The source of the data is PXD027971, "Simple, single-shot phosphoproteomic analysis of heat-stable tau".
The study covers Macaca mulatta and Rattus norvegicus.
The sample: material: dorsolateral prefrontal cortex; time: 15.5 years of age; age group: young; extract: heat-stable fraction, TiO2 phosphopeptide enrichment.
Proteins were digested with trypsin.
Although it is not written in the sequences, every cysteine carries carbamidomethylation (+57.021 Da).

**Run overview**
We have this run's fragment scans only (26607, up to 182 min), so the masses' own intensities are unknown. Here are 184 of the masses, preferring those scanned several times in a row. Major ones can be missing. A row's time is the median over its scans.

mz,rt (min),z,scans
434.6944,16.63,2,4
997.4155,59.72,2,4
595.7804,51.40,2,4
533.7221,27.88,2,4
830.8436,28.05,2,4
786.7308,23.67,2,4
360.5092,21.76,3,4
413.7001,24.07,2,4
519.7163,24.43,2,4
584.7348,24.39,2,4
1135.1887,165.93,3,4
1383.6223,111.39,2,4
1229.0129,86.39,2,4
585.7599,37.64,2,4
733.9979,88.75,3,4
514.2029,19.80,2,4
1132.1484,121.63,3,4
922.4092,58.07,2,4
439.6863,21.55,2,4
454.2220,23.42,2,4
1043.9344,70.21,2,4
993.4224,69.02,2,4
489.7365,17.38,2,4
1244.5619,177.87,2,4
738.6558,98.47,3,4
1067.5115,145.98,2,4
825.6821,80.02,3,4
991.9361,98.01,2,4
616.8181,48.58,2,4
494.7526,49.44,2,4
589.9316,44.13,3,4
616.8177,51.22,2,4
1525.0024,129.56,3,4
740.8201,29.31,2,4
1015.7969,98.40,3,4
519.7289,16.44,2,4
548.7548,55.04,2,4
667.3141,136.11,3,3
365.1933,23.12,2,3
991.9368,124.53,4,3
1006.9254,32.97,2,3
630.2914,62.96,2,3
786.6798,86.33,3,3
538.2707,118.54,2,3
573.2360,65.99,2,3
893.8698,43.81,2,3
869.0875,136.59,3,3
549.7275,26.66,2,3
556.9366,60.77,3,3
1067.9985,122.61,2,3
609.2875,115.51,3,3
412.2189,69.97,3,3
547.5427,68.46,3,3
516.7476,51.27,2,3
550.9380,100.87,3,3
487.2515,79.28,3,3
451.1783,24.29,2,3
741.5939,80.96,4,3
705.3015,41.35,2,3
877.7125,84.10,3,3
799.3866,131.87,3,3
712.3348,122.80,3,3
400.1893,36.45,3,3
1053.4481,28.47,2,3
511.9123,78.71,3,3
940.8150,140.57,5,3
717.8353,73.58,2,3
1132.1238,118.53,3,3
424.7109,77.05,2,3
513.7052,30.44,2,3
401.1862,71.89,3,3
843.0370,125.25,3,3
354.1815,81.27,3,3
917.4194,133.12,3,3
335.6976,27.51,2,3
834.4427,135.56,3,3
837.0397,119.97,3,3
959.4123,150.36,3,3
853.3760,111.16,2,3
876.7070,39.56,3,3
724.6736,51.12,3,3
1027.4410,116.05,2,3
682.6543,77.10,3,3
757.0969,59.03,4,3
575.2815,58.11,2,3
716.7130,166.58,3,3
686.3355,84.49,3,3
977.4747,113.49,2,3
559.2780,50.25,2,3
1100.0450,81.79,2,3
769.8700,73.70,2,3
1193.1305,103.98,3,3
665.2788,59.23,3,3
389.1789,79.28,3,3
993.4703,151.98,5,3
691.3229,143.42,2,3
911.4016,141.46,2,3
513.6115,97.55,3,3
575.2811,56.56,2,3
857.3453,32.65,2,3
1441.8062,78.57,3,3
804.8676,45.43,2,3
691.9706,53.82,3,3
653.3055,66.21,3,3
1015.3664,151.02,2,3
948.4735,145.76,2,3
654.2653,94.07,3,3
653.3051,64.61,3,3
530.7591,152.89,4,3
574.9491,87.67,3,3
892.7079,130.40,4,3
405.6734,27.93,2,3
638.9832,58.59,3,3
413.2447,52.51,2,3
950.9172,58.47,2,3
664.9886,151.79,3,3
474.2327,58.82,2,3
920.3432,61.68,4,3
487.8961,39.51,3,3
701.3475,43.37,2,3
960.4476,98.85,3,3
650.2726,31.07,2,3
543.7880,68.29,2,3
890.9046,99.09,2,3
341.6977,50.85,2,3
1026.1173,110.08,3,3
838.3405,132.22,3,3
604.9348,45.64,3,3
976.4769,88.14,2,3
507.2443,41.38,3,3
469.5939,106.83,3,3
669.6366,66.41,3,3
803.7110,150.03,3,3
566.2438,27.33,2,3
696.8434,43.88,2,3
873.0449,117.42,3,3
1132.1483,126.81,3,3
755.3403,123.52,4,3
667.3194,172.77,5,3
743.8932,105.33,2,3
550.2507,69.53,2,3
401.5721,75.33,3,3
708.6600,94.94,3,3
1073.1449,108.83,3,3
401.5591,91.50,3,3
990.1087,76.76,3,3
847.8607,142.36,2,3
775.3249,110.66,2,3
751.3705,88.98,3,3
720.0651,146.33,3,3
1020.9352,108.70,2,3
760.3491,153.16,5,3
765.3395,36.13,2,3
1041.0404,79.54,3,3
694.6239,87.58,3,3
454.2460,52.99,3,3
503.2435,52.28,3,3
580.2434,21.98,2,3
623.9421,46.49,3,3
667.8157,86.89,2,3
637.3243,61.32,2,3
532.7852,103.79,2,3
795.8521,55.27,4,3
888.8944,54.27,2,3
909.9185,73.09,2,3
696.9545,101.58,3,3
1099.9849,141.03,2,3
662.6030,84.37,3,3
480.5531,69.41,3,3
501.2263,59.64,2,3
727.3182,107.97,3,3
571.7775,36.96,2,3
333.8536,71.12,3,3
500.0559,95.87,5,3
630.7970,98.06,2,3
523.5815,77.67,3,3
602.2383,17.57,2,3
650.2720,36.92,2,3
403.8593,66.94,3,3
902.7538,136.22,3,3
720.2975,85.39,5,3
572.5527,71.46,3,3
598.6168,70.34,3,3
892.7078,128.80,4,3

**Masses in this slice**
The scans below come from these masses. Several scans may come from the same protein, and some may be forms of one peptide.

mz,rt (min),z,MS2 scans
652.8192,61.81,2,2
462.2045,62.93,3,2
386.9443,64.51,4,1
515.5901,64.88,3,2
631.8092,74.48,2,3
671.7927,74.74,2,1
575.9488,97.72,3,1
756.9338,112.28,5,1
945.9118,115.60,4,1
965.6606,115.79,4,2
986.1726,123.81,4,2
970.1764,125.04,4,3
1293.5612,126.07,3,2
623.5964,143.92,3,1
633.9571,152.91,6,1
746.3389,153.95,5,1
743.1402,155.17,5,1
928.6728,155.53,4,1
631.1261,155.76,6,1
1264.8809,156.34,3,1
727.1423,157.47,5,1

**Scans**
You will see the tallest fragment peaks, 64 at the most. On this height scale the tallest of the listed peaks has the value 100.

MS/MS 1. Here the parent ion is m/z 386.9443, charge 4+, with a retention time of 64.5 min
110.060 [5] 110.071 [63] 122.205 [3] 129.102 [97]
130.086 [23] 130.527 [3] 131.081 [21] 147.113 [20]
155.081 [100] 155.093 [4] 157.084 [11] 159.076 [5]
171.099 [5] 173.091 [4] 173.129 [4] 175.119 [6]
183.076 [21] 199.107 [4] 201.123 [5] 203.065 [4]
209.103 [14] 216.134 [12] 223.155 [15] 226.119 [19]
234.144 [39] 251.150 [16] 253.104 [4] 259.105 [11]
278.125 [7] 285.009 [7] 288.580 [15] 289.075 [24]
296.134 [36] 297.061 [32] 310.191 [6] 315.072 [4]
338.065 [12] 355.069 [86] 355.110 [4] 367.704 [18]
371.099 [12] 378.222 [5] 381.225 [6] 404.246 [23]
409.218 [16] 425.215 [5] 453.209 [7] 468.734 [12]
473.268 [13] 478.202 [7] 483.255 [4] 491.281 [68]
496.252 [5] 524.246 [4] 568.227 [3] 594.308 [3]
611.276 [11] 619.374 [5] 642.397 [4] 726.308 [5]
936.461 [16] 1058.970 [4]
Top hit: EASAHISDDKSGLSK
Estimated confidence: 99%
Alternative assignments: none close
Interpreted peaks: 147.113 -> y1, 234.144 -> y2, 404.246 -> y4, 491.281 -> y5, 619.374 -> y6, 310.191 -> y6²⁺, 367.704 -> y7²⁺, 425.215 -> y8²⁺, 936.461 -> y9, 468.734 -> y9²⁺, 129.102 -> y1-H2O, 130.086 -> y1-NH3, 216.134 -> y2-H2O, 473.268 -> y5-H2O, 183.076 -> b2-H2O, 478.202 -> b5-H2O, 173.091 -> a2, 278.125 -> int. SAH-H2O, 296.134 -> int. SAH, 409.218 -> int. SAHI, 453.209 -> int. HISD, 110.071 -> immonium H

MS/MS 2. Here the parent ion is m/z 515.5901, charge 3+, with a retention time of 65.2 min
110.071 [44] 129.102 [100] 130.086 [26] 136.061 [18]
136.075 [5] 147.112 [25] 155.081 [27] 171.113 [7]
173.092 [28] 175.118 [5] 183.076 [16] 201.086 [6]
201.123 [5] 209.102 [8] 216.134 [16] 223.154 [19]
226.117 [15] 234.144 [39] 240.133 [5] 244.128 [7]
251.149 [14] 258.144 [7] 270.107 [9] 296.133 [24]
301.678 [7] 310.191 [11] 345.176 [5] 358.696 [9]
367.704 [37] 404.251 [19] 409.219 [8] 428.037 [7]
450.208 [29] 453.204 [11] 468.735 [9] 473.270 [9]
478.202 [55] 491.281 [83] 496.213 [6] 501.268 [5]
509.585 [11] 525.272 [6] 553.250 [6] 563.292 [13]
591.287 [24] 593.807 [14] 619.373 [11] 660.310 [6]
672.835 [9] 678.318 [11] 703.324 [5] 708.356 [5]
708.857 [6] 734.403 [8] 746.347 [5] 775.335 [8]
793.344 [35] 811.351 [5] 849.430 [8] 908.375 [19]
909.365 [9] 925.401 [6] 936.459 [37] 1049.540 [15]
Same neutral mass as scan 1, at another charge. The peaks in common include that scan's y2, y4, y5, y6, y6²⁺, y7²⁺, y9 and y9²⁺.
Top hit: EASAHISDDKSGLSK
Estimated confidence: 99%
Alternative assignments: none close
Interpreted peaks: 147.112 -> y1, 234.144 -> y2, 404.251 -> y4, 491.281 -> y5, 619.373 -> y6, 310.191 -> y6²⁺, 734.403 -> y7, 367.704 -> y7²⁺, 849.430 -> y8, 936.459 -> y9, 468.735 -> y9²⁺, 1049.540 -> y10, 525.272 -> y10²⁺, 593.807 -> y11²⁺, 672.835 -> y13²⁺, 708.356 -> y14²⁺, 201.086 -> b2, 496.213 -> b5, 811.351 -> b8, 129.102 -> y1-H2O, 130.086 -> y1-NH3, 216.134 -> y2-H2O, 473.270 -> y5-H2O, 301.678 -> y6-NH3²⁺, 358.696 -> y7-H2O²⁺, 183.076 -> b2-H2O, 270.107 -> b3-H2O, 478.202 -> b5-H2O, 591.287 -> b6-H2O, 678.318 -> b7-H2O, 793.344 -> b8-H2O, 908.375 -> b9-H2O, 173.092 -> a2, 509.585 -> prec-H2O³⁺, 171.113 -> int. GL, 201.123 -> int. IS, 209.102 -> int. AH, 223.154 -> int. HI-CO, 240.133 -> int. SGL-H2O, 244.128 -> int. DK, 251.149 -> int. HI, 258.144 -> int. SGL, 296.133 -> int. SAH, 345.176 -> int. SGLS, 409.219 -> int. SAHI, 453.204 -> int. HISD, 110.071 -> immonium H, 708.857 -> y14²⁺ iso1

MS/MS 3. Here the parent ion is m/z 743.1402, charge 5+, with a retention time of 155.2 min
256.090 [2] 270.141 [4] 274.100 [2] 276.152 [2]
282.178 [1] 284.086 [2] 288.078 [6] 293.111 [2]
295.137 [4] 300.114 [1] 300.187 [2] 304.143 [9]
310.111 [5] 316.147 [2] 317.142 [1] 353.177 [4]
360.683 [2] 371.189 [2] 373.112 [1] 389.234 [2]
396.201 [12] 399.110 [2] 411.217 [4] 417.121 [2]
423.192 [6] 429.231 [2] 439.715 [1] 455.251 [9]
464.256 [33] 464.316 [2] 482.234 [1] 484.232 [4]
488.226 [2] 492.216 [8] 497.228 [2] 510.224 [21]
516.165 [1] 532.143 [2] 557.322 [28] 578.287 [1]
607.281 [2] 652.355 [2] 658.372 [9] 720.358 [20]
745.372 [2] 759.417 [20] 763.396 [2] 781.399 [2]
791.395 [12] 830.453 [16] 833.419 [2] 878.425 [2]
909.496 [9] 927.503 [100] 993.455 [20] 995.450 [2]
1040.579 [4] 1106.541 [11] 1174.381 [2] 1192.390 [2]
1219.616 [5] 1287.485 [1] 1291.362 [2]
Top hit: GHDLSPLASDILTNTS[+79.9663]GSMDEGDDYLPATTPALEK
Estimated confidence: 30%
Alternative assignments: GHDLSPLASDILTNTSGS[+79.9663]MDEGDDYLPATTPALEK (confidence 30%); GHDLSPLASDILTNT[+79.9663]SGSMDEGDDYLPATTPALEK (confidence 15%); GHDLSPLASDILT[+79.9663]NTSGSMDEGDDYLPATTPALEK (confidence 15%)
Interpreted peaks for the leading candidate: 276.152 -> y2, 389.234 -> y3, 557.322 -> y5, 658.372 -> y6, 759.417 -> y7, 830.453 -> y8, 927.503 -> y9, 464.256 -> y9²⁺, 1040.579 -> y10, 310.111 -> b3, 423.192 -> b4, 510.224 -> b5, 607.281 -> b6, 304.143 -> b6²⁺, 720.358 -> b7, 360.683 -> b7²⁺, 791.395 -> b8, 396.201 -> b8²⁺, 878.425 -> b9, 439.715 -> b9²⁺, 993.455 -> b10, 497.228 -> b10²⁺, 1106.541 -> b11, 1219.616 -> b12, 909.496 -> y9-H2O, 455.251 -> y9-H2O²⁺, 492.216 -> b5-H2O, 295.137 -> b6-H2O²⁺, 488.226 -> b10-H2O²⁺, 763.396 -> a8, 256.090 -> int. ASD-H2O, 270.141 -> int. PAT, 274.100 -> int. ASD, 282.178 -> int. PLA, 288.078 -> int. GDD, 316.147 -> int. DLS, 317.142 -> int. TNT, 371.189 -> int. PATT, 411.217 -> int. PALE, 417.121 -> int. DEGD, 429.231 -> int. SDIL, 484.232 -> int. PLASD

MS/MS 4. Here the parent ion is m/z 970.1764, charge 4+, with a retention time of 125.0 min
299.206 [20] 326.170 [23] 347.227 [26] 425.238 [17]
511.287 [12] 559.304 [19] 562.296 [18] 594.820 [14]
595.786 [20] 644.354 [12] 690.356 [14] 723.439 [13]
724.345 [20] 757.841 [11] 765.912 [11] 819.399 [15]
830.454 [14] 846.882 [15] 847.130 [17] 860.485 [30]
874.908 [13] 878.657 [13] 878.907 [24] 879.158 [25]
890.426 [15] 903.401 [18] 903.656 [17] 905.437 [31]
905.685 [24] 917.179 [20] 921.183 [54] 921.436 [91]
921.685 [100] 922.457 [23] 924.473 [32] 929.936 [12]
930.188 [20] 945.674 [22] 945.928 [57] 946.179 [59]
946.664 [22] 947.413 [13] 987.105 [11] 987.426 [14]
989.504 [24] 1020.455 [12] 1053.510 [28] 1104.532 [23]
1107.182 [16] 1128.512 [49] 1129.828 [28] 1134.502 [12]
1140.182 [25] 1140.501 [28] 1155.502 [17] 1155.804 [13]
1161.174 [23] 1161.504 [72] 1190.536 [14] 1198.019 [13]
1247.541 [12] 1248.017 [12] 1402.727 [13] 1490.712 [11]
Top hit: VAKPDLVHQEAVDKEES[+79.9663]YES[+79.9663]SGEHESLTM[+15.9949]ESLK
Estimated confidence: 20%
Alternative assignments: VAKPDLVHQEAVDKEESYES[+79.9663]S[+79.9663]GEHESLTM[+15.9949]ESLK (confidence 20%); VAKPDLVHQEAVDKEES[+79.9663]YESS[+79.9663]GEHESLTM[+15.9949]ESLK (confidence 15%); VAKPDLVHQEAVDKEES[+79.9663]Y[+79.9663]ESSGEHESLTM[+15.9949]ESLK (confidence 10%)
Interpreted peaks for the leading candidate: 347.227 -> y3, 724.345 -> y6, 924.473 -> y8, 1053.510 -> y9, 595.786 -> y10²⁺, 299.206 -> b3, 511.287 -> b5, 723.439 -> b7, 860.485 -> b8, 559.304 -> b10²⁺, 594.820 -> b11²⁺, 644.354 -> b12²⁺, 1402.727 -> b13, 765.912 -> b14²⁺, 989.504 -> y9-CH4SO, 945.674 -> prec-H3PO4⁴⁺, 326.170 -> int. PDL, 425.238 -> int. PDLV, 562.296 -> int. PDLVH, 690.356 -> int. PDLVHQ, 945.928 -> prec-H3PO4⁴⁺ iso1, 946.179 -> prec-H3PO4⁴⁺ iso2

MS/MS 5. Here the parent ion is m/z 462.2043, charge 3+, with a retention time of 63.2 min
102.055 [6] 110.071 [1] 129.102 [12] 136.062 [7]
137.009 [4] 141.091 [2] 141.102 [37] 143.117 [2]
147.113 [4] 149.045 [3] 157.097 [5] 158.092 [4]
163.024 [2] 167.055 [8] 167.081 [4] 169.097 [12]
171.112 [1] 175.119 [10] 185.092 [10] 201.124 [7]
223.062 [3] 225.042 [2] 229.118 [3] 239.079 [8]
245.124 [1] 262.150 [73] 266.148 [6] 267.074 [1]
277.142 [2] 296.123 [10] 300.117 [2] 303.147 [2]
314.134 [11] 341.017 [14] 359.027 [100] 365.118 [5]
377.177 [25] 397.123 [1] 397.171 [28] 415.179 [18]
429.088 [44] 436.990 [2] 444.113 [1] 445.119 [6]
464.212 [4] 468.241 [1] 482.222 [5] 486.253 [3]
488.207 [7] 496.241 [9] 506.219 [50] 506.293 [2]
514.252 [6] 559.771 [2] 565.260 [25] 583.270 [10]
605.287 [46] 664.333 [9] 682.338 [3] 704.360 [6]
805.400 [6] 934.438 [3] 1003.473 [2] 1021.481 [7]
Top hit: S[+79.9663]VPSETVVEDSR
Estimated confidence: 99%
Alternative assignments: none close
Interpreted peaks: 175.119 -> y1, 262.150 -> y2, 377.177 -> y3, 506.219 -> y4, 605.287 -> y5, 303.147 -> y5²⁺, 704.360 -> y6, 805.400 -> y7, 934.438 -> y8, 1021.481 -> y9, 559.771 -> y10²⁺, 267.074 -> b2, 158.092 -> y1-NH3, 245.124 -> y2-NH3, 488.207 -> y4-H2O, 1003.473 -> y9-H2O, 169.097 -> b2-H3PO4, 266.148 -> b3-H3PO4, 482.222 -> b5-H3PO4, 583.270 -> b6-H3PO4, 682.338 -> b7-H3PO4, 239.079 -> a2, 157.097 -> int. PS-CO, 167.081 -> int. PS-H2O, 185.092 -> int. PS, 201.124 -> int. TV, 229.118 -> int. VE, 296.123 -> int. PSE-H2O, 314.134 -> int. PSE, 415.179 -> int. PSET, 514.252 -> int. PSETV, 102.055 -> immonium E

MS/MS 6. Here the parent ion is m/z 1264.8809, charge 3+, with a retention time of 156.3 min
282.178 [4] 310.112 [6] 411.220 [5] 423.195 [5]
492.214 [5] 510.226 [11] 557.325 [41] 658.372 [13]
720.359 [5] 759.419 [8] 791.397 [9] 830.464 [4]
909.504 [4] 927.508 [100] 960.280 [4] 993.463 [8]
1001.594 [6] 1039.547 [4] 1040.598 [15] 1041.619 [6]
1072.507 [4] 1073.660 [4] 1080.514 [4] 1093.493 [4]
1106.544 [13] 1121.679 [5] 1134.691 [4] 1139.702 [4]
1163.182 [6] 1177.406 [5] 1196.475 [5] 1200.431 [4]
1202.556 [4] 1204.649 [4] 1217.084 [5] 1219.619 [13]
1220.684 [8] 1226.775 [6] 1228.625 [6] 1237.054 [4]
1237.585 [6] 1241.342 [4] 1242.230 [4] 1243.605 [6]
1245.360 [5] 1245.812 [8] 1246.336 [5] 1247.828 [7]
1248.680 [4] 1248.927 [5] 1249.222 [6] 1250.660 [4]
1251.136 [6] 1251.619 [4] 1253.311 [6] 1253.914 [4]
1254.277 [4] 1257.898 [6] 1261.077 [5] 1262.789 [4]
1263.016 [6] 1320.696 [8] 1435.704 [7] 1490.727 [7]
Top hit: GHDLSPLASDILTNTS[+79.9663]GS[+79.9663]MDEGDDYLPATTPALEK selected as M+1
Estimated confidence: 25%
Alternative assignments: GHDLSPLASDILTNT[+79.9663]S[+79.9663]GSMDEGDDYLPATTPALEK selected as M+1 (confidence 15%); GHDLSPLASDILTNT[+79.9663]SGS[+79.9663]MDEGDDYLPATTPALEK selected as M+1 (confidence 15%); GHDLSPLASDILT[+79.9663]NTS[+79.9663]GSMDEGDDYLPATTPALEK selected as M+1 (confidence 10%)
Interpreted peaks for the leading candidate: 557.325 -> y5, 658.372 -> y6, 759.419 -> y7, 830.464 -> y8, 927.508 -> y9, 1040.598 -> y10, 1490.727 -> y14, 310.112 -> b3, 423.195 -> b4, 510.226 -> b5, 720.359 -> b7, 791.397 -> b8, 993.463 -> b10, 1106.544 -> b11, 1219.619 -> b12, 909.504 -> y9-H2O, 492.214 -> b5-H2O, 282.178 -> int. PLA, 411.220 -> int. PALE

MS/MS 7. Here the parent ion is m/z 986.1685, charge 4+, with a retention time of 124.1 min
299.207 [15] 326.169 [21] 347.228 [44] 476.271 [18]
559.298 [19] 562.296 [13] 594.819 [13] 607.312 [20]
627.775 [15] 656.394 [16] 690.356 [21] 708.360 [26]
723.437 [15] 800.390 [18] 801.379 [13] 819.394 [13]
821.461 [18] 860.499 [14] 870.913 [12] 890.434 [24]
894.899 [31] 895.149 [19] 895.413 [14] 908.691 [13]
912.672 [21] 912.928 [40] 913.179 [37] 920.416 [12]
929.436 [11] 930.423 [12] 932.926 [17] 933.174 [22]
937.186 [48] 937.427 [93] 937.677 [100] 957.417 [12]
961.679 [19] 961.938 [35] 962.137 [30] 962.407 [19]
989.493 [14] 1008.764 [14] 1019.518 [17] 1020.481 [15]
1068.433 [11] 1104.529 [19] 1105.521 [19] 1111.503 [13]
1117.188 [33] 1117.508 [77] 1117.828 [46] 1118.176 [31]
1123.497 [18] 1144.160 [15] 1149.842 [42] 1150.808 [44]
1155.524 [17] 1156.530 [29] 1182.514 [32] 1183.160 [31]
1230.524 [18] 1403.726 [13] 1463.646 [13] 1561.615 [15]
Top hit: VAKPDLVHQEAVDKEES[+79.9663]YES[+79.9663]SGEHES[+79.9663]LTMESLK
Estimated confidence: 20%
Alternative assignments: VAKPDLVHQEAVDKEESYES[+79.9663]S[+79.9663]GEHES[+79.9663]LTMESLK (confidence 15%); VAKPDLVHQEAVDKEES[+79.9663]YESS[+79.9663]GEHES[+79.9663]LTMESLK (confidence 15%); VAKPDLVHQEAVDKEES[+79.9663]Y[+79.9663]ESSGEHES[+79.9663]LTMESLK (confidence 10%)
Interpreted peaks for the leading candidate: 347.228 -> y3, 476.271 -> y4, 607.312 -> y5, 708.360 -> y6, 627.775 -> y10²⁺, 299.207 -> b3, 723.437 -> b7, 860.499 -> b8, 559.298 -> b10²⁺, 594.819 -> b11²⁺, 690.356 -> y6-H2O, 1019.518 -> y9-H3PO4, 961.679 -> prec-H3PO4⁴⁺, 961.938 -> prec-H3PO4⁴⁺ iso1

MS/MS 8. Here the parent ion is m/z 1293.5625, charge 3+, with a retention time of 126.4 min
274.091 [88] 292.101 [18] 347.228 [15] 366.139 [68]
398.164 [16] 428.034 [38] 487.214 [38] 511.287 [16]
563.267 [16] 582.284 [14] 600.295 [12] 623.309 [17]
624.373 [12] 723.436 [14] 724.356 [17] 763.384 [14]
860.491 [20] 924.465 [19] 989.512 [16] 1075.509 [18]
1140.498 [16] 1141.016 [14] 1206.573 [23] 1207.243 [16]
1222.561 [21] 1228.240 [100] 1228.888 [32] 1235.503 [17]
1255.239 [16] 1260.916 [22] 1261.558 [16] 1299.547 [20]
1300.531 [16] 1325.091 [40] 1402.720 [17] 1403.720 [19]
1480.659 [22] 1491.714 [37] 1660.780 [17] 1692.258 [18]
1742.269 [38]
Top hit: VAKPDLVHQEAVDKEES[+79.9663]YESS[+79.9663]GEHESLTM[+15.9949]ESLK selected as M+1
Estimated confidence: 20%
Alternative assignments: VAKPDLVHQEAVDKEES[+79.9663]YES[+79.9663]SGEHESLTM[+15.9949]ESLK selected as M+1 (confidence 20%); VAKPDLVHQEAVDKEESYES[+79.9663]S[+79.9663]GEHESLTM[+15.9949]ESLK selected as M+1 (confidence 15%); VAKPDLVHQEAVDKEESY[+79.9663]ESS[+79.9663]GEHESLTM[+15.9949]ESLK selected as M+1 (confidence 5%)
Interpreted peaks for the leading candidate: 347.228 -> y3, 623.309 -> y5, 724.356 -> y6, 924.465 -> y8, 511.287 -> b5, 624.373 -> b6, 723.436 -> b7, 860.491 -> b8, 1402.720 -> b13, 989.512 -> y9-CH4SO, 1075.509 -> b19-H3PO4²⁺, 1403.720 -> b13 iso1

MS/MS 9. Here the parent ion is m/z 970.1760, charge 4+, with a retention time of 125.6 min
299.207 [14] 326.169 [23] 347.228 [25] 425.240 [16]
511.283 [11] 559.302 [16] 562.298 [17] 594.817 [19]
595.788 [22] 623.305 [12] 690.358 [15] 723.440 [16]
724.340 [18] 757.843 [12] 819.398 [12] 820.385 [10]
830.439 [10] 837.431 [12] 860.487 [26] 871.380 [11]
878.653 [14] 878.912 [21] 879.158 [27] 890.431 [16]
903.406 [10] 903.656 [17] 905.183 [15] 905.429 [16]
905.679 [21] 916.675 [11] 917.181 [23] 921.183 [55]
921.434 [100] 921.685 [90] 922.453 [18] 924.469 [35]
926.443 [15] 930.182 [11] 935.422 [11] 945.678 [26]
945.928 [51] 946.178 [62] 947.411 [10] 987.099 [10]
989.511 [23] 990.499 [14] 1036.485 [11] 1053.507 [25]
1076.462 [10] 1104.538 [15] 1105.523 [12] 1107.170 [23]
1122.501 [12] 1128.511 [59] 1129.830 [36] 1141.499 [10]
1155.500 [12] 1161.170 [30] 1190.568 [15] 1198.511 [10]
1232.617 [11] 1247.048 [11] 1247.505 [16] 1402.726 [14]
Top hit: VAKPDLVHQEAVDKEESYES[+79.9663]S[+79.9663]GEHESLTM[+15.9949]ESLK
Estimated confidence: 25%
Alternative assignments: VAKPDLVHQEAVDKEES[+79.9663]YES[+79.9663]SGEHESLTM[+15.9949]ESLK (confidence 20%); VAKPDLVHQEAVDKEES[+79.9663]YESS[+79.9663]GEHESLTM[+15.9949]ESLK (confidence 15%); VAKPDLVHQEAVDKEES[+79.9663]Y[+79.9663]ESSGEHESLTM[+15.9949]ESLK (confidence 10%)
Interpreted peaks for the leading candidate: 347.228 -> y3, 623.305 -> y5, 837.431 -> y7, 924.469 -> y8, 1053.507 -> y9, 1190.568 -> y10, 595.788 -> y10²⁺, 299.207 -> b3, 511.283 -> b5, 723.440 -> b7, 860.487 -> b8, 559.302 -> b10²⁺, 594.817 -> b11²⁺, 1402.726 -> b13, 830.439 -> b15²⁺, 989.511 -> y9-CH4SO, 1036.485 -> y9-NH3, 945.678 -> prec-H3PO4⁴⁺, 326.169 -> int. PDL, 425.240 -> int. PDLV, 562.298 -> int. PDLVH, 690.358 -> int. PDLVHQ, 945.928 -> prec-H3PO4⁴⁺ iso1, 946.178 -> prec-H3PO4⁴⁺ iso2

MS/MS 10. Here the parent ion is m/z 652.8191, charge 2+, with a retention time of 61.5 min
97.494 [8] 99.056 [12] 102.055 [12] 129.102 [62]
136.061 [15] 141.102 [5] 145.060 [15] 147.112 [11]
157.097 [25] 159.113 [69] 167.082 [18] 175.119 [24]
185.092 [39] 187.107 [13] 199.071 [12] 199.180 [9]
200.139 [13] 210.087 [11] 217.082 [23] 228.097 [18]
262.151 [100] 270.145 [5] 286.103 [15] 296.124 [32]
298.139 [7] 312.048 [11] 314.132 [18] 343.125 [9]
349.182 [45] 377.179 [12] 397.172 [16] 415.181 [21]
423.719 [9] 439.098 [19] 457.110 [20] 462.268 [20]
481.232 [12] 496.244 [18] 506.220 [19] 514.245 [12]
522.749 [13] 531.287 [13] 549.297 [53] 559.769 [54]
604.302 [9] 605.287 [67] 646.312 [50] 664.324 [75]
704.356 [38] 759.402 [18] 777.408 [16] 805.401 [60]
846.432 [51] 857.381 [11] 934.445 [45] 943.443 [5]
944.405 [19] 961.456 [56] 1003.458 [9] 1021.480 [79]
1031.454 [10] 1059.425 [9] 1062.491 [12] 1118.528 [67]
Relative to scan 5, the neutral mass is about 79.97 Da lighter. The peaks in common include that scan's y3, y4, y5, y6, y7, y8, y9 and y10²⁺. Shifted by that mass: scan 5's b2 to 187.107.
Top hit: SVPSETVVEDSR
Estimated confidence: 99%
Alternative assignments: none close
Interpreted peaks: 175.119 -> y1, 262.151 -> y2, 377.179 -> y3, 506.220 -> y4, 605.287 -> y5, 704.356 -> y6, 805.401 -> y7, 934.445 -> y8, 1021.480 -> y9, 1118.528 -> y10, 559.769 -> y10²⁺, 187.107 -> b2, 1003.458 -> y9-H2O, 159.113 -> a2, 296.124 -> int. PSE-H2O, 314.132 -> int. PSE, 415.181 -> int. PSET, 102.055 -> immonium E

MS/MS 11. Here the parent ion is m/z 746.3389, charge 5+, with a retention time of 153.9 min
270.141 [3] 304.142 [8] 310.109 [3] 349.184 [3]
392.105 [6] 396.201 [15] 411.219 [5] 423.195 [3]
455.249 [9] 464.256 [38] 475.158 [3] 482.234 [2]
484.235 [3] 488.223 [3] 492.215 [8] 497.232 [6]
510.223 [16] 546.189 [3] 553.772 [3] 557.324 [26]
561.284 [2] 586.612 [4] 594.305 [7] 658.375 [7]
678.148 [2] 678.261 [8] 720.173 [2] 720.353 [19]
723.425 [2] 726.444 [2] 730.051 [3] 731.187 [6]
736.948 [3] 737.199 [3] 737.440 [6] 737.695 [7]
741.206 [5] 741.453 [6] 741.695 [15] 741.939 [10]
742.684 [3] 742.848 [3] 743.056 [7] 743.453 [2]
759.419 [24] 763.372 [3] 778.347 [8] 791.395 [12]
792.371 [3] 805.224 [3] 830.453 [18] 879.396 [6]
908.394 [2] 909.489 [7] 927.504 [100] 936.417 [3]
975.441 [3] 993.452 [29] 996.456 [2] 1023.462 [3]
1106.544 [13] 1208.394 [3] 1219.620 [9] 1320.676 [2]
Top hit: GHDLSPLASDILTNTS[+79.9663]GSM[+15.9949]DEGDDYLPATTPALEK
Estimated confidence: 25%
Alternative assignments: GHDLSPLASDILTNTSGS[+79.9663]M[+15.9949]DEGDDYLPATTPALEK (confidence 20%); GHDLSPLASDILTNTSGSM[+15.9949]DEGDDY[+79.9663]LPATTPALEK (confidence 20%); GHDLSPLASDILTNT[+79.9663]SGSM[+15.9949]DEGDDYLPATTPALEK (confidence 15%)
Interpreted peaks for the leading candidate: 557.324 -> y5, 658.375 -> y6, 759.419 -> y7, 830.453 -> y8, 927.504 -> y9, 464.256 -> y9²⁺, 310.109 -> b3, 423.195 -> b4, 510.223 -> b5, 304.142 -> b6²⁺, 720.353 -> b7, 791.395 -> b8, 396.201 -> b8²⁺, 993.452 -> b10, 497.232 -> b10²⁺, 1106.544 -> b11, 553.772 -> b11²⁺, 1219.620 -> b12, 1320.676 -> b13, 909.489 -> y9-H2O, 455.249 -> y9-H2O²⁺, 492.215 -> b5-H2O, 975.441 -> b10-H2O, 488.223 -> b10-H2O²⁺, 482.234 -> a5, 270.141 -> int. PAT, 411.219 -> int. PALE, 484.235 -> int. PLASD

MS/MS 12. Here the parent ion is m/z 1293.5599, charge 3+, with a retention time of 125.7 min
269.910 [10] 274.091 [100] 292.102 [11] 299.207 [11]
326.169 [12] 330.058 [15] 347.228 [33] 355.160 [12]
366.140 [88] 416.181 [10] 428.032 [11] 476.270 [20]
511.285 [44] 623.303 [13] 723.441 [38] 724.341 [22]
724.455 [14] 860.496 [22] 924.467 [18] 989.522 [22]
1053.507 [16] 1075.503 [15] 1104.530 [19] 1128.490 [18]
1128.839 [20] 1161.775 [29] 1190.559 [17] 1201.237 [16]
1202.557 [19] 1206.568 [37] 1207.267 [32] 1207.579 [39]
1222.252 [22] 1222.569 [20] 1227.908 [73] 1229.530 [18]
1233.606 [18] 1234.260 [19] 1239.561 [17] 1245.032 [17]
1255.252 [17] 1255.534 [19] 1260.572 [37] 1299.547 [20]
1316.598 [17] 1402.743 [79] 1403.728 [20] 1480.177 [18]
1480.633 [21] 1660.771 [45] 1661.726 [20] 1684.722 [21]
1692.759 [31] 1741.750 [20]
Top hit: VAKPDLVHQEAVDKEES[+79.9663]YES[+79.9663]SGEHESLTM[+15.9949]ESLK selected as M+1
Estimated confidence: 35%
Alternative assignments: VAKPDLVHQEAVDKEES[+79.9663]YESS[+79.9663]GEHESLTM[+15.9949]ESLK selected as M+1 (confidence 30%); VAKPDLVHQEAVDKEESYES[+79.9663]S[+79.9663]GEHESLTM[+15.9949]ESLK selected as M+1 (confidence 10%); VAKPDLVHQEAVDKEES[+79.9663]Y[+79.9663]ESSGEHESLTM[+15.9949]ESLK selected as M+1 (confidence 5%)
Interpreted peaks for the leading candidate: 347.228 -> y3, 476.270 -> y4, 623.303 -> y5, 724.341 -> y6, 924.467 -> y8, 1053.507 -> y9, 1190.559 -> y10, 299.207 -> b3, 511.285 -> b5, 723.441 -> b7, 860.496 -> b8, 1402.743 -> b13, 1661.726 -> y15-H3PO4, 1075.503 -> b19-H3PO4²⁺, 1260.572 -> prec-H3PO4³⁺, 326.169 -> int. PDL

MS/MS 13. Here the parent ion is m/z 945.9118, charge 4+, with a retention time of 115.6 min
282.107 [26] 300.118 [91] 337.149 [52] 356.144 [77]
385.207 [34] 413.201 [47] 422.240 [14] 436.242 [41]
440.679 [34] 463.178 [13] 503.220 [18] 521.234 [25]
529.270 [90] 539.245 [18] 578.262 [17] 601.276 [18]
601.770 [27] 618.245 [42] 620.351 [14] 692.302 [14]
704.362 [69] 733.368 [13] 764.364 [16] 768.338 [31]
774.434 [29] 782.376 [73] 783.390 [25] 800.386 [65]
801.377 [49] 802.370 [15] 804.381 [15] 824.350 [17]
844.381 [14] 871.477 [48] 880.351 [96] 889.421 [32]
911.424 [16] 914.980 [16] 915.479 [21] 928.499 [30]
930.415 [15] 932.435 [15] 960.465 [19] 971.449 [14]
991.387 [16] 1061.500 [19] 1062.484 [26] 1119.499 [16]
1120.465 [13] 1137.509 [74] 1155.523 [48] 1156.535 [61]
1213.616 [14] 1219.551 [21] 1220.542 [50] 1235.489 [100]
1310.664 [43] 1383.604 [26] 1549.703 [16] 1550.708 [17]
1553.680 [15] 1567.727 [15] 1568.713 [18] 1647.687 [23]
Top hit: EPQPSPPAQETGYSTLAQSYPSDLPEEPSS[+79.9663]PQER selected as M+1
Estimated confidence: 65%
Alternative assignments: EPQPSPPAQETGYSTLAQSYPSDLPEEPS[+79.9663]SPQER selected as M+1 (confidence 10%); EPQPSPPAQ[+0.9840]ETGYSTLAQSYPSDLPEEPS[+79.9663]SPQER (confidence 5%); EPQPSPPAQETGYSTLAQ[+0.9840]SYPSDLPEEPS[+79.9663]SPQER (confidence 5%)
Interpreted peaks for the leading candidate: 529.270 -> y4, 880.351 -> y7, 440.679 -> y7²⁺, 1235.489 -> y10, 618.245 -> y10²⁺, 1647.687 -> y14, 824.350 -> y14²⁺, 539.245 -> b5, 804.381 -> b8, 932.435 -> b9, 1061.500 -> b10, 1219.551 -> b12, 782.376 -> y7-H3PO4, 911.424 -> y8-H3PO4, 991.387 -> y8-H2O, 1137.509 -> y10-H3PO4, 1549.703 -> y14-H3PO4, 337.149 -> b3-H2O, 521.234 -> b5-H2O, 1553.680 -> b15-NH3, 282.107 -> int. PSD-H2O, 300.118 -> int. PSD, 356.144 -> int. PEE, 413.201 -> int. PSDL, 463.178 -> int. YPSD, 1550.708 -> y14-H3PO4 iso1

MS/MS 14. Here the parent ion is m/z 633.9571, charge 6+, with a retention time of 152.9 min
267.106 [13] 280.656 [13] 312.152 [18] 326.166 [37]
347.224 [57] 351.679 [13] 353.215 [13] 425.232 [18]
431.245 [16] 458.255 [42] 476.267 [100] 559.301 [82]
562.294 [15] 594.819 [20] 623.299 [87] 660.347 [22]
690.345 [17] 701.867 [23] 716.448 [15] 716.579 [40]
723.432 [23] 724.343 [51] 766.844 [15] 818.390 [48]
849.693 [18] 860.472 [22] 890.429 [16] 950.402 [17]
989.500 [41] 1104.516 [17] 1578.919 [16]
Top hit: VAKPDLVHQEAVDKEESYESSGEHES[+79.9663]LTM[+15.9949]ESLK selected as M+1
Estimated confidence: 35%
Alternative assignments: VAKPDLVHQEAVDKEESYES[+79.9663]SGEHESLTM[+15.9949]ESLK selected as M+1 (confidence 25%); VAKPDLVHQEAVDKEESYESS[+79.9663]GEHESLTM[+15.9949]ESLK selected as M+1 (confidence 25%)
Interpreted peaks for the leading candidate: 347.224 -> y3, 476.267 -> y4, 623.299 -> y5, 312.152 -> y5²⁺, 724.343 -> y6, 723.432 -> b7, 559.301 -> b10²⁺, 594.819 -> b11²⁺, 701.867 -> b13²⁺, 458.255 -> y4-H2O, 660.347 -> y6-CH4SO, 766.844 -> y14-H3PO4²⁺, 353.215 -> b7-H2O²⁺, 267.106 -> int. EH, 326.166 -> int. PDL, 425.232 -> int. PDLV, 562.294 -> int. PDLVH, 690.345 -> int. PDLVHQ

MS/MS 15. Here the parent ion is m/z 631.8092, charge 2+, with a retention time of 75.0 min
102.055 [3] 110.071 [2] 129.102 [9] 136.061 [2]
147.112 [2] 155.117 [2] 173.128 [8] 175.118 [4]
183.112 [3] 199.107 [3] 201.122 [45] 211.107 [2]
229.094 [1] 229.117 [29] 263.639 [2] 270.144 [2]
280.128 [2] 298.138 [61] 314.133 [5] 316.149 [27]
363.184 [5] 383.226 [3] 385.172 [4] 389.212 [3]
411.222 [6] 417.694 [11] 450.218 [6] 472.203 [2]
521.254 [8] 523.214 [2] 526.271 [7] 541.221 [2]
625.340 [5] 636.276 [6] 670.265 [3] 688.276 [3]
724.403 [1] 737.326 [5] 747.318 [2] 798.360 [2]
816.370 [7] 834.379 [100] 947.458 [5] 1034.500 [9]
Top hit: DLSIPTDASSEK
Estimated confidence: 99%
Alternative assignments: none close
Interpreted peaks: 147.112 -> y1, 363.184 -> y3, 450.218 -> y4, 521.254 -> y5, 636.276 -> y6, 737.326 -> y7, 834.379 -> y8, 417.694 -> y8²⁺, 947.458 -> y9, 1034.500 -> y10, 229.117 -> b2, 316.149 -> b3, 129.102 -> y1-H2O, 816.370 -> y8-H2O, 211.107 -> b2-H2O, 298.138 -> b3-H2O, 411.222 -> b4-H2O, 201.122 -> a2, 199.107 -> int. PT, 314.133 -> int. PTD, 385.172 -> int. PTDA, 472.203 -> int. PTDAS, 102.055 -> immonium E

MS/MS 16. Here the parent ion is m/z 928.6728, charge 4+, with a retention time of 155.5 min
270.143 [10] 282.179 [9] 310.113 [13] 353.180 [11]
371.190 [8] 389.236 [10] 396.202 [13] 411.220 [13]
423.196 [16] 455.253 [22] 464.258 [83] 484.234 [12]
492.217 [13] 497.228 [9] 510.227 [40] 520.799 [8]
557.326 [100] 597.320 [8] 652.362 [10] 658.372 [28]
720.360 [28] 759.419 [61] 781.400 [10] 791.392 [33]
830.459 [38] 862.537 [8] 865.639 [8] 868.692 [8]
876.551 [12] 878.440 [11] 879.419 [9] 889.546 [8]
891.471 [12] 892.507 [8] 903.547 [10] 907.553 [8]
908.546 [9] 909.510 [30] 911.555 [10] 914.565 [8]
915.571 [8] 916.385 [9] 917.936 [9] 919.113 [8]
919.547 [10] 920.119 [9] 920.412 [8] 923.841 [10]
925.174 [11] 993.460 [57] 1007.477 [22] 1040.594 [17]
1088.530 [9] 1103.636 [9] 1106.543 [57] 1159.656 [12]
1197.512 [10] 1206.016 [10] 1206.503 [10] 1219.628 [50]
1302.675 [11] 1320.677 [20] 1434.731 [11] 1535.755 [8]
Top hit: GHDLSPLASDILTNTSGS[+79.9663]MDEGDDYLPATTPALEK
Estimated confidence: 45%
Alternative assignments: GHDLSPLASDILTNTS[+79.9663]GSMDEGDDYLPATTPALEK (confidence 45%)
Interpreted peaks for the leading candidate: 389.236 -> y3, 557.326 -> y5, 658.372 -> y6, 759.419 -> y7, 830.459 -> y8, 464.258 -> y9²⁺, 1040.594 -> y10, 520.799 -> y10²⁺, 310.113 -> b3, 423.196 -> b4, 510.227 -> b5, 720.360 -> b7, 791.392 -> b8, 396.202 -> b8²⁺, 878.440 -> b9, 993.460 -> b10, 497.228 -> b10²⁺, 1106.543 -> b11, 1219.628 -> b12, 1320.677 -> b13, 1434.731 -> b14, 1535.755 -> b15, 909.510 -> y9-H2O, 455.253 -> y9-H2O²⁺, 492.217 -> b5-H2O, 1088.530 -> b11-H2O, 1302.675 -> b13-H2O, 1206.016 -> b24-H3PO4²⁺, 270.143 -> int. PAT, 282.179 -> int. PLA, 371.190 -> int. PATT, 411.220 -> int. PALE, 484.234 -> int. PLASD, 597.320 -> int. PLASDI

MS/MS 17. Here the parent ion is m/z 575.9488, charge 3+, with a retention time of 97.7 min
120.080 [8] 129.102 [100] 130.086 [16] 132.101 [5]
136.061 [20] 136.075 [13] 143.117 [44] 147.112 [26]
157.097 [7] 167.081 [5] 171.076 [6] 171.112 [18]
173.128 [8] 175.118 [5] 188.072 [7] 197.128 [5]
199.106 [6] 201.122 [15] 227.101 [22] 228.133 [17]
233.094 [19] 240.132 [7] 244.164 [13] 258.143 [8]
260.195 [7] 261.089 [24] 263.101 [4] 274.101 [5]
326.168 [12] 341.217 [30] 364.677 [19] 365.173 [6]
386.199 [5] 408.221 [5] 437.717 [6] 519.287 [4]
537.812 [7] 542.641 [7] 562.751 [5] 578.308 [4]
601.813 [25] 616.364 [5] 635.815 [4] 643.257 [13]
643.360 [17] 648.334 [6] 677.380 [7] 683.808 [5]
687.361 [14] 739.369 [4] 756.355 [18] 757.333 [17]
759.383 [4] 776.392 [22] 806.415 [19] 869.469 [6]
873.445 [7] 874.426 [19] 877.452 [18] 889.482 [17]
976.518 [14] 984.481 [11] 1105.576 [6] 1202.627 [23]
Top hit: GLSS[+79.9663]VPEVAEVESSKK
Estimated confidence: 75%
Alternative assignments: GLS[+79.9663]SVPEVAEVESSKK (confidence 25%)
Interpreted peaks for the leading candidate: 147.112 -> y1, 578.308 -> y5, 677.380 -> y6, 806.415 -> y7, 877.452 -> y8, 976.518 -> y9, 1105.576 -> y10, 1202.627 -> y11, 601.813 -> y11²⁺, 171.112 -> b2, 258.143 -> b3, 129.102 -> y1-H2O, 130.086 -> y1-NH3, 240.132 -> b3-H2O, 143.117 -> a2, 326.168 -> int. VPE

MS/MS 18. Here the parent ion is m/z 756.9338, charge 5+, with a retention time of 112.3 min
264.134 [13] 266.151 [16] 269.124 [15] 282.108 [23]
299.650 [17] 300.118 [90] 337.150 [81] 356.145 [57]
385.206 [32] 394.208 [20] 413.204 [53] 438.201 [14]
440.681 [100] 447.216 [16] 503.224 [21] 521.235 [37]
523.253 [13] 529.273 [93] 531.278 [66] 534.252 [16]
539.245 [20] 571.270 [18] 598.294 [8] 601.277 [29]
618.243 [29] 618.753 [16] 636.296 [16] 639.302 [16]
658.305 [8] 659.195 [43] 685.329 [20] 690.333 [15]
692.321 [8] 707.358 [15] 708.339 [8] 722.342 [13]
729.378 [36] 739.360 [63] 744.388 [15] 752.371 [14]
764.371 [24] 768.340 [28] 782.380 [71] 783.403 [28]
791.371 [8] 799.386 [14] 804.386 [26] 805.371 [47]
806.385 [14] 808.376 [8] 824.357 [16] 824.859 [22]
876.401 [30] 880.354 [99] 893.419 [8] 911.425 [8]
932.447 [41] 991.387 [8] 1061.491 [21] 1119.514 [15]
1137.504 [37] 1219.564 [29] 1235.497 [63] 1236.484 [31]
Top hit: EPQPSPPAQETGYSTLAQSYPSDLPEEPSS[+79.9663]PQER selected as M+1
Estimated confidence: 90%
Alternative assignments: none close
Interpreted peaks: 529.273 -> y4, 880.354 -> y7, 440.681 -> y7²⁺, 1235.497 -> y10, 618.243 -> y10²⁺, 824.357 -> y14²⁺, 539.245 -> b5, 636.296 -> b6, 804.386 -> b8, 932.447 -> b9, 1061.491 -> b10, 1219.564 -> b12, 598.294 -> y5-H3PO4, 299.650 -> y5-H3PO4²⁺, 685.329 -> y6-H3PO4, 782.380 -> y7-H3PO4, 911.425 -> y8-H3PO4, 991.387 -> y8-H2O, 1137.504 -> y10-H3PO4, 337.150 -> b3-H2O, 521.235 -> b5-H2O, 266.151 -> int. PPA, 282.108 -> int. PSD-H2O, 300.118 -> int. PSD, 356.145 -> int. PEE, 394.208 -> int. PPAQ, 413.204 -> int. PSDL, 523.253 -> int. PPAQE, 639.302 -> int. PSDLPE, 824.859 -> y14²⁺ iso1

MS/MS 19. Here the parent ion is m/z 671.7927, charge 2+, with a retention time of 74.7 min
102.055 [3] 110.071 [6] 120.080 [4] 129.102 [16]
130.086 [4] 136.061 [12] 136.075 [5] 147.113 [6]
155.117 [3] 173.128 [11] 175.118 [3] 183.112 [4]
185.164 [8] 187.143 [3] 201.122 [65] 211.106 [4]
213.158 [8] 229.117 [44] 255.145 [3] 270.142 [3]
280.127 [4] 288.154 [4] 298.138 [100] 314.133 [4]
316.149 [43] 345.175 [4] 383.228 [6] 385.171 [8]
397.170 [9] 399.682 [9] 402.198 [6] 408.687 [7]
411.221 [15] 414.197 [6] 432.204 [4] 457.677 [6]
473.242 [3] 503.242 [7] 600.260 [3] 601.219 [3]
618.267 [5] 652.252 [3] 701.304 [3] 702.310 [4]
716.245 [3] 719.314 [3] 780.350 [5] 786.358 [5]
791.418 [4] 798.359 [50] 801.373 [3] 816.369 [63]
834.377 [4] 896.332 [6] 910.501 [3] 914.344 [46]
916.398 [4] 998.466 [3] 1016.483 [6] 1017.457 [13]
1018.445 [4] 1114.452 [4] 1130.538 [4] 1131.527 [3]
Compared with scan 15, this peptide measures about 79.97 Da heavier. Shared peaks include that scan's b2, b3 and y1. Shifted by that mass, divided by the ion's charge: that scan's y5 to 601.219, y6 to 716.245, y8 to 914.344, y8²⁺ to 457.677, y10 to 1114.452.
Top hit: DLSIPTDASS[+79.9663]EK
Estimated confidence: 50%
Alternative assignments: DLSIPTDAS[+79.9663]SEK (confidence 50%)
Interpreted peaks for the leading candidate: 147.113 -> y1, 601.219 -> y5, 716.245 -> y6, 914.344 -> y8, 457.677 -> y8²⁺, 1114.452 -> y10, 229.117 -> b2, 316.149 -> b3, 129.102 -> y1-H2O, 130.086 -> y1-NH3, 345.175 -> y3-H3PO4, 432.204 -> y4-H3PO4, 503.242 -> y5-H3PO4, 618.267 -> y6-H3PO4, 719.314 -> y7-H3PO4, 816.369 -> y8-H3PO4, 896.332 -> y8-H2O, 408.687 -> y8-H3PO4²⁺, 1016.483 -> y10-H3PO4, 211.106 -> b2-H2O, 298.138 -> b3-H2O, 411.221 -> b4-H2O, 201.122 -> a2, 288.154 -> a3, 314.133 -> int. PTD, 385.171 -> int. PTDA, 102.055 -> immonium E

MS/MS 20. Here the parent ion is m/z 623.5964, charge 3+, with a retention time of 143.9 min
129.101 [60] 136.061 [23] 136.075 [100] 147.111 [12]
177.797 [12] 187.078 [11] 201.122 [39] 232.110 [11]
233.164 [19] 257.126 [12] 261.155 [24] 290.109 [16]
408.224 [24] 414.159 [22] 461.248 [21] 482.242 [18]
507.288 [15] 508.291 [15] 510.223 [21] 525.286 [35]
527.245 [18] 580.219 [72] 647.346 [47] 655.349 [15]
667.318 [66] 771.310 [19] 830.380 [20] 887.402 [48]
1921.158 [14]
Top hit: TDS[+79.9663]QLEDLGYCVFNK
Estimated confidence: 50%
Alternative assignments: T[+79.9663]DSQLEDLGYCVFNK (confidence 45%)
Interpreted peaks for the leading candidate: 147.111 -> y1, 261.155 -> y2, 408.224 -> y3, 507.288 -> y4, 667.318 -> y5, 830.380 -> y6, 887.402 -> y7, 129.101 -> y1-H2O, 414.159 -> b4-H3PO4, 527.245 -> b5-H3PO4, 771.310 -> b7-H3PO4, 136.075 -> immonium Y

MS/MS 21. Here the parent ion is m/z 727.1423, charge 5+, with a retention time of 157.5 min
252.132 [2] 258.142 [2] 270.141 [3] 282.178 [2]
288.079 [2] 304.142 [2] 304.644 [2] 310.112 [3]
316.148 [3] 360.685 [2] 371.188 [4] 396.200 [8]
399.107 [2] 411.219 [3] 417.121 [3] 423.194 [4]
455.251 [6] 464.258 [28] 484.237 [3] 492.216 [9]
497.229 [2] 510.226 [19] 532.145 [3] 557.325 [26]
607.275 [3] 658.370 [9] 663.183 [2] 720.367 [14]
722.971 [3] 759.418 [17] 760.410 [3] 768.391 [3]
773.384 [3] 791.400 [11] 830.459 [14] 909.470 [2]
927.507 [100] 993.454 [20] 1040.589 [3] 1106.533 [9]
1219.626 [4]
Top hit: GHDLSPLASDILTNTSGSMDEGDDYLPATTPALEK
Estimated confidence: 90%
Alternative assignments: none close
Interpreted peaks: 557.325 -> y5, 658.370 -> y6, 759.418 -> y7, 830.459 -> y8, 927.507 -> y9, 464.258 -> y9²⁺, 1040.589 -> y10, 310.112 -> b3, 423.194 -> b4, 510.226 -> b5, 607.275 -> b6, 304.142 -> b6²⁺, 720.367 -> b7, 360.685 -> b7²⁺, 791.400 -> b8, 396.200 -> b8²⁺, 993.454 -> b10, 497.229 -> b10²⁺, 1106.533 -> b11, 1219.626 -> b12, 768.391 -> b15²⁺, 258.142 -> y2-H2O, 455.251 -> y9-H2O²⁺, 492.216 -> b5-H2O, 773.384 -> b8-H2O, 252.132 -> int. PAT-H2O, 270.141 -> int. PAT, 282.178 -> int. PLA, 288.079 -> int. GDD, 316.148 -> int. DLS, 371.188 -> int. PATT, 411.219 -> int. PALE, 417.121 -> int. DEGD, 484.237 -> int. PLASD

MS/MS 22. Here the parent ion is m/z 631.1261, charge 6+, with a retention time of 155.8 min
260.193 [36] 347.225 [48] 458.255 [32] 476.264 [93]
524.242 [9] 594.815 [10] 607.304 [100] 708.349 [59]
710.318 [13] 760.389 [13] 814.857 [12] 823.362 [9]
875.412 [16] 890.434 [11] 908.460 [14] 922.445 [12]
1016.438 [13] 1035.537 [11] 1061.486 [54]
Top hit: VAKPDLVHQEAVDKEESYES[+79.9663]SGEHESLTMESLK
Estimated confidence: 40%
Alternative assignments: VAKPDLVHQEAVDKEESYESS[+79.9663]GEHESLTMESLK (confidence 30%); VAKPDLVHQEAVDKEES[+79.9663]YESSGEHESLTMESLK (confidence 15%)
Interpreted peaks for the leading candidate: 260.193 -> y2, 347.225 -> y3, 476.264 -> y4, 607.304 -> y5, 708.349 -> y6, 908.460 -> y8, 594.815 -> b11²⁺, 458.255 -> y4-H2O, 823.362 -> y15-H3PO4²⁺

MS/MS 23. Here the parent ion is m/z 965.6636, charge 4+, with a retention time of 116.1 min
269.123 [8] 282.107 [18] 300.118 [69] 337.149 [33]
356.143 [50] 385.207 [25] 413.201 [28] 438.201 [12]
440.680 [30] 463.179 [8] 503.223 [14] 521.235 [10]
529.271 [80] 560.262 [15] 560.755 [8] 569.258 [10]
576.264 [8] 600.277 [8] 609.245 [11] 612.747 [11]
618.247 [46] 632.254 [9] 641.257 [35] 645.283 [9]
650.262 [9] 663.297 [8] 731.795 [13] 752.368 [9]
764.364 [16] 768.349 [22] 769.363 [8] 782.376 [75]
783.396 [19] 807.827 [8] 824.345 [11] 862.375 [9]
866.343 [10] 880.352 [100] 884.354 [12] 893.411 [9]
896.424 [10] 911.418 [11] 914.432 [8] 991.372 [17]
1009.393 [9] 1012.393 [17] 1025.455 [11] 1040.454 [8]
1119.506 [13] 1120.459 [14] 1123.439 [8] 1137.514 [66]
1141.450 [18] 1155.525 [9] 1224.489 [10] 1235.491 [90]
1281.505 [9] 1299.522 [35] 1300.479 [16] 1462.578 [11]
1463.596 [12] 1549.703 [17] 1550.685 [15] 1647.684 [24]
Top hit: EPQPS[+79.9663]PPAQETGYSTLAQSYPSDLPEEPSS[+79.9663]PQER
Estimated confidence: 75%
Alternative assignments: EPQPS[+79.9663]PPAQETGYSTLAQSYPSDLPEEPS[+79.9663]SPQER (confidence 10%)
Interpreted peaks for the leading candidate: 529.271 -> y4, 880.352 -> y7, 440.680 -> y7²⁺, 1009.393 -> y8, 1235.491 -> y10, 618.247 -> y10²⁺, 1463.596 -> y12, 1647.684 -> y14, 824.345 -> y14²⁺, 884.354 -> b8, 1141.450 -> b10, 1299.522 -> b12, 1462.578 -> b13, 782.376 -> y7-H3PO4, 911.418 -> y8-H3PO4, 1040.454 -> y9-H3PO4, 1137.514 -> y10-H3PO4, 569.258 -> y10-H3PO4²⁺, 609.245 -> y10-H2O²⁺, 1549.703 -> y14-H3PO4, 337.149 -> b3-H2O, 521.235 -> b5-H3PO4, 866.343 -> b8-H2O, 914.432 -> b9-H3PO4, 1123.439 -> b10-H2O, 1224.489 -> b11-H2O, 1281.505 -> b12-H2O, 282.107 -> int. PSD-H2O, 300.118 -> int. PSD, 356.143 -> int. PEE, 413.201 -> int. PSDL, 463.179 -> int. YPSD

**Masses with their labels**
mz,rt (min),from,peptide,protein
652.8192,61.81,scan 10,SVPSETVVEDSR,Microtubule-associated protein (G7N8T0)
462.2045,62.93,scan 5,S[+79.9663]VPSETVVEDSR,Microtubule-associated protein (G7N8T0)
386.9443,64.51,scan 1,EASAHISDDKSGLSK,Microtubule-associated protein (G7N8T0)
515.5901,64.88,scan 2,EASAHISDDKSGLSK,Microtubule-associated protein (G7N8T0)
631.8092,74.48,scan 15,DLSIPTDASSEK,Microtubule-associated protein (G7N8T0)
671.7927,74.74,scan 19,DLSIPTDASS[+79.9663]EK (site uncertain),Microtubule-associated protein (G7N8T0)
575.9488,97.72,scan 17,GLSS[+79.9663]VPEVAEVESSKK (site uncertain),Microtubule-associated protein (G7N8T0)
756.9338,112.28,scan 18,EPQPSPPAQETGYSTLAQSYPSDLPEEPSS[+79.9663]PQER selected as M+1,Microtubule-associated protein (G7N8T0)
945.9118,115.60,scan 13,EPQPSPPAQETGYSTLAQSYPSDLPEEPSS[+79.9663]PQER selected as M+1 (modification uncertain),Microtubule-associated protein (G7N8T0)
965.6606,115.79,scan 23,EPQPS[+79.9663]PPAQETGYSTLAQSYPSDLPEEPSS[+79.9663]PQER (site uncertain),Microtubule-associated protein (G7N8T0)
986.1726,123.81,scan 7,VAKPDLVHQEAVDKEES[+79.9663]YES[+79.9663]SGEHES[+79.9663]LTMESLK (only a guess),"Microtubule-associated protein (G7N8T0), if the peptide is right"
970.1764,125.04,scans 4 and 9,VAKPDLVHQEAVDKEESYES[+79.9663]S[+79.9663]GEHESLTM[+15.9949]ESLK (only a guess),"Microtubule-associated protein (G7N8T0), if the peptide is right"
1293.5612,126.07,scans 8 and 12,VAKPDLVHQEAVDKEES[+79.9663]YES[+79.9663]SGEHESLTM[+15.9949]ESLK selected as M+1 (only a guess),"Microtubule-associated protein (G7N8T0), if the peptide is right"
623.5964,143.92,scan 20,TDS[+79.9663]QLEDLGYCVFNK (site uncertain),Microtubule-associated protein (G7N8T0)
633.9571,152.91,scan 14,VAKPDLVHQEAVDKEESYESSGEHES[+79.9663]LTM[+15.9949]ESLK selected as M+1 (site uncertain),Microtubule-associated protein (G7N8T0)
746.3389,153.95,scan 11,GHDLSPLASDILTNTS[+79.9663]GSM[+15.9949]DEGDDYLPATTPALEK (site uncertain),Microtubule-associated protein (G7N8T0)
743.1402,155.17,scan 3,GHDLSPLASDILTNTS[+79.9663]GSMDEGDDYLPATTPALEK (site uncertain),Microtubule-associated protein (G7N8T0)
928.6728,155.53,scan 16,GHDLSPLASDILTNTSGS[+79.9663]MDEGDDYLPATTPALEK (site uncertain),Microtubule-associated protein (G7N8T0)
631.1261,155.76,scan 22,VAKPDLVHQEAVDKEESYES[+79.9663]SGEHESLTMESLK (site uncertain),Microtubule-associated protein (G7N8T0)
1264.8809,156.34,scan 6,GHDLSPLASDILTNTS[+79.9663]GS[+79.9663]MDEGDDYLPATTPALEK selected as M+1 (only a guess),"Microtubule-associated protein (G7N8T0), if the peptide is right"
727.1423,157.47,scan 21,GHDLSPLASDILTNTSGSMDEGDDYLPATTPALEK,Microtubule-associated protein (G7N8T0)

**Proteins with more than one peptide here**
- Scans 1, 2, 3, 5, 10, 11, 13, 14, 15, 16, 17, 18, 19, 20, 21, 22 and 23: 8 peptides of Microtubule-associated protein (EGK_04746, G7N8T0). These scans cover residues 625-658, 721-755, 833-844, 860-874, 934-948, 1003-1014, 1018-1033 and 1114-1146 of its 1827 residues. Scans 4, 6, 7, 8, 9 and 12 may belong here too.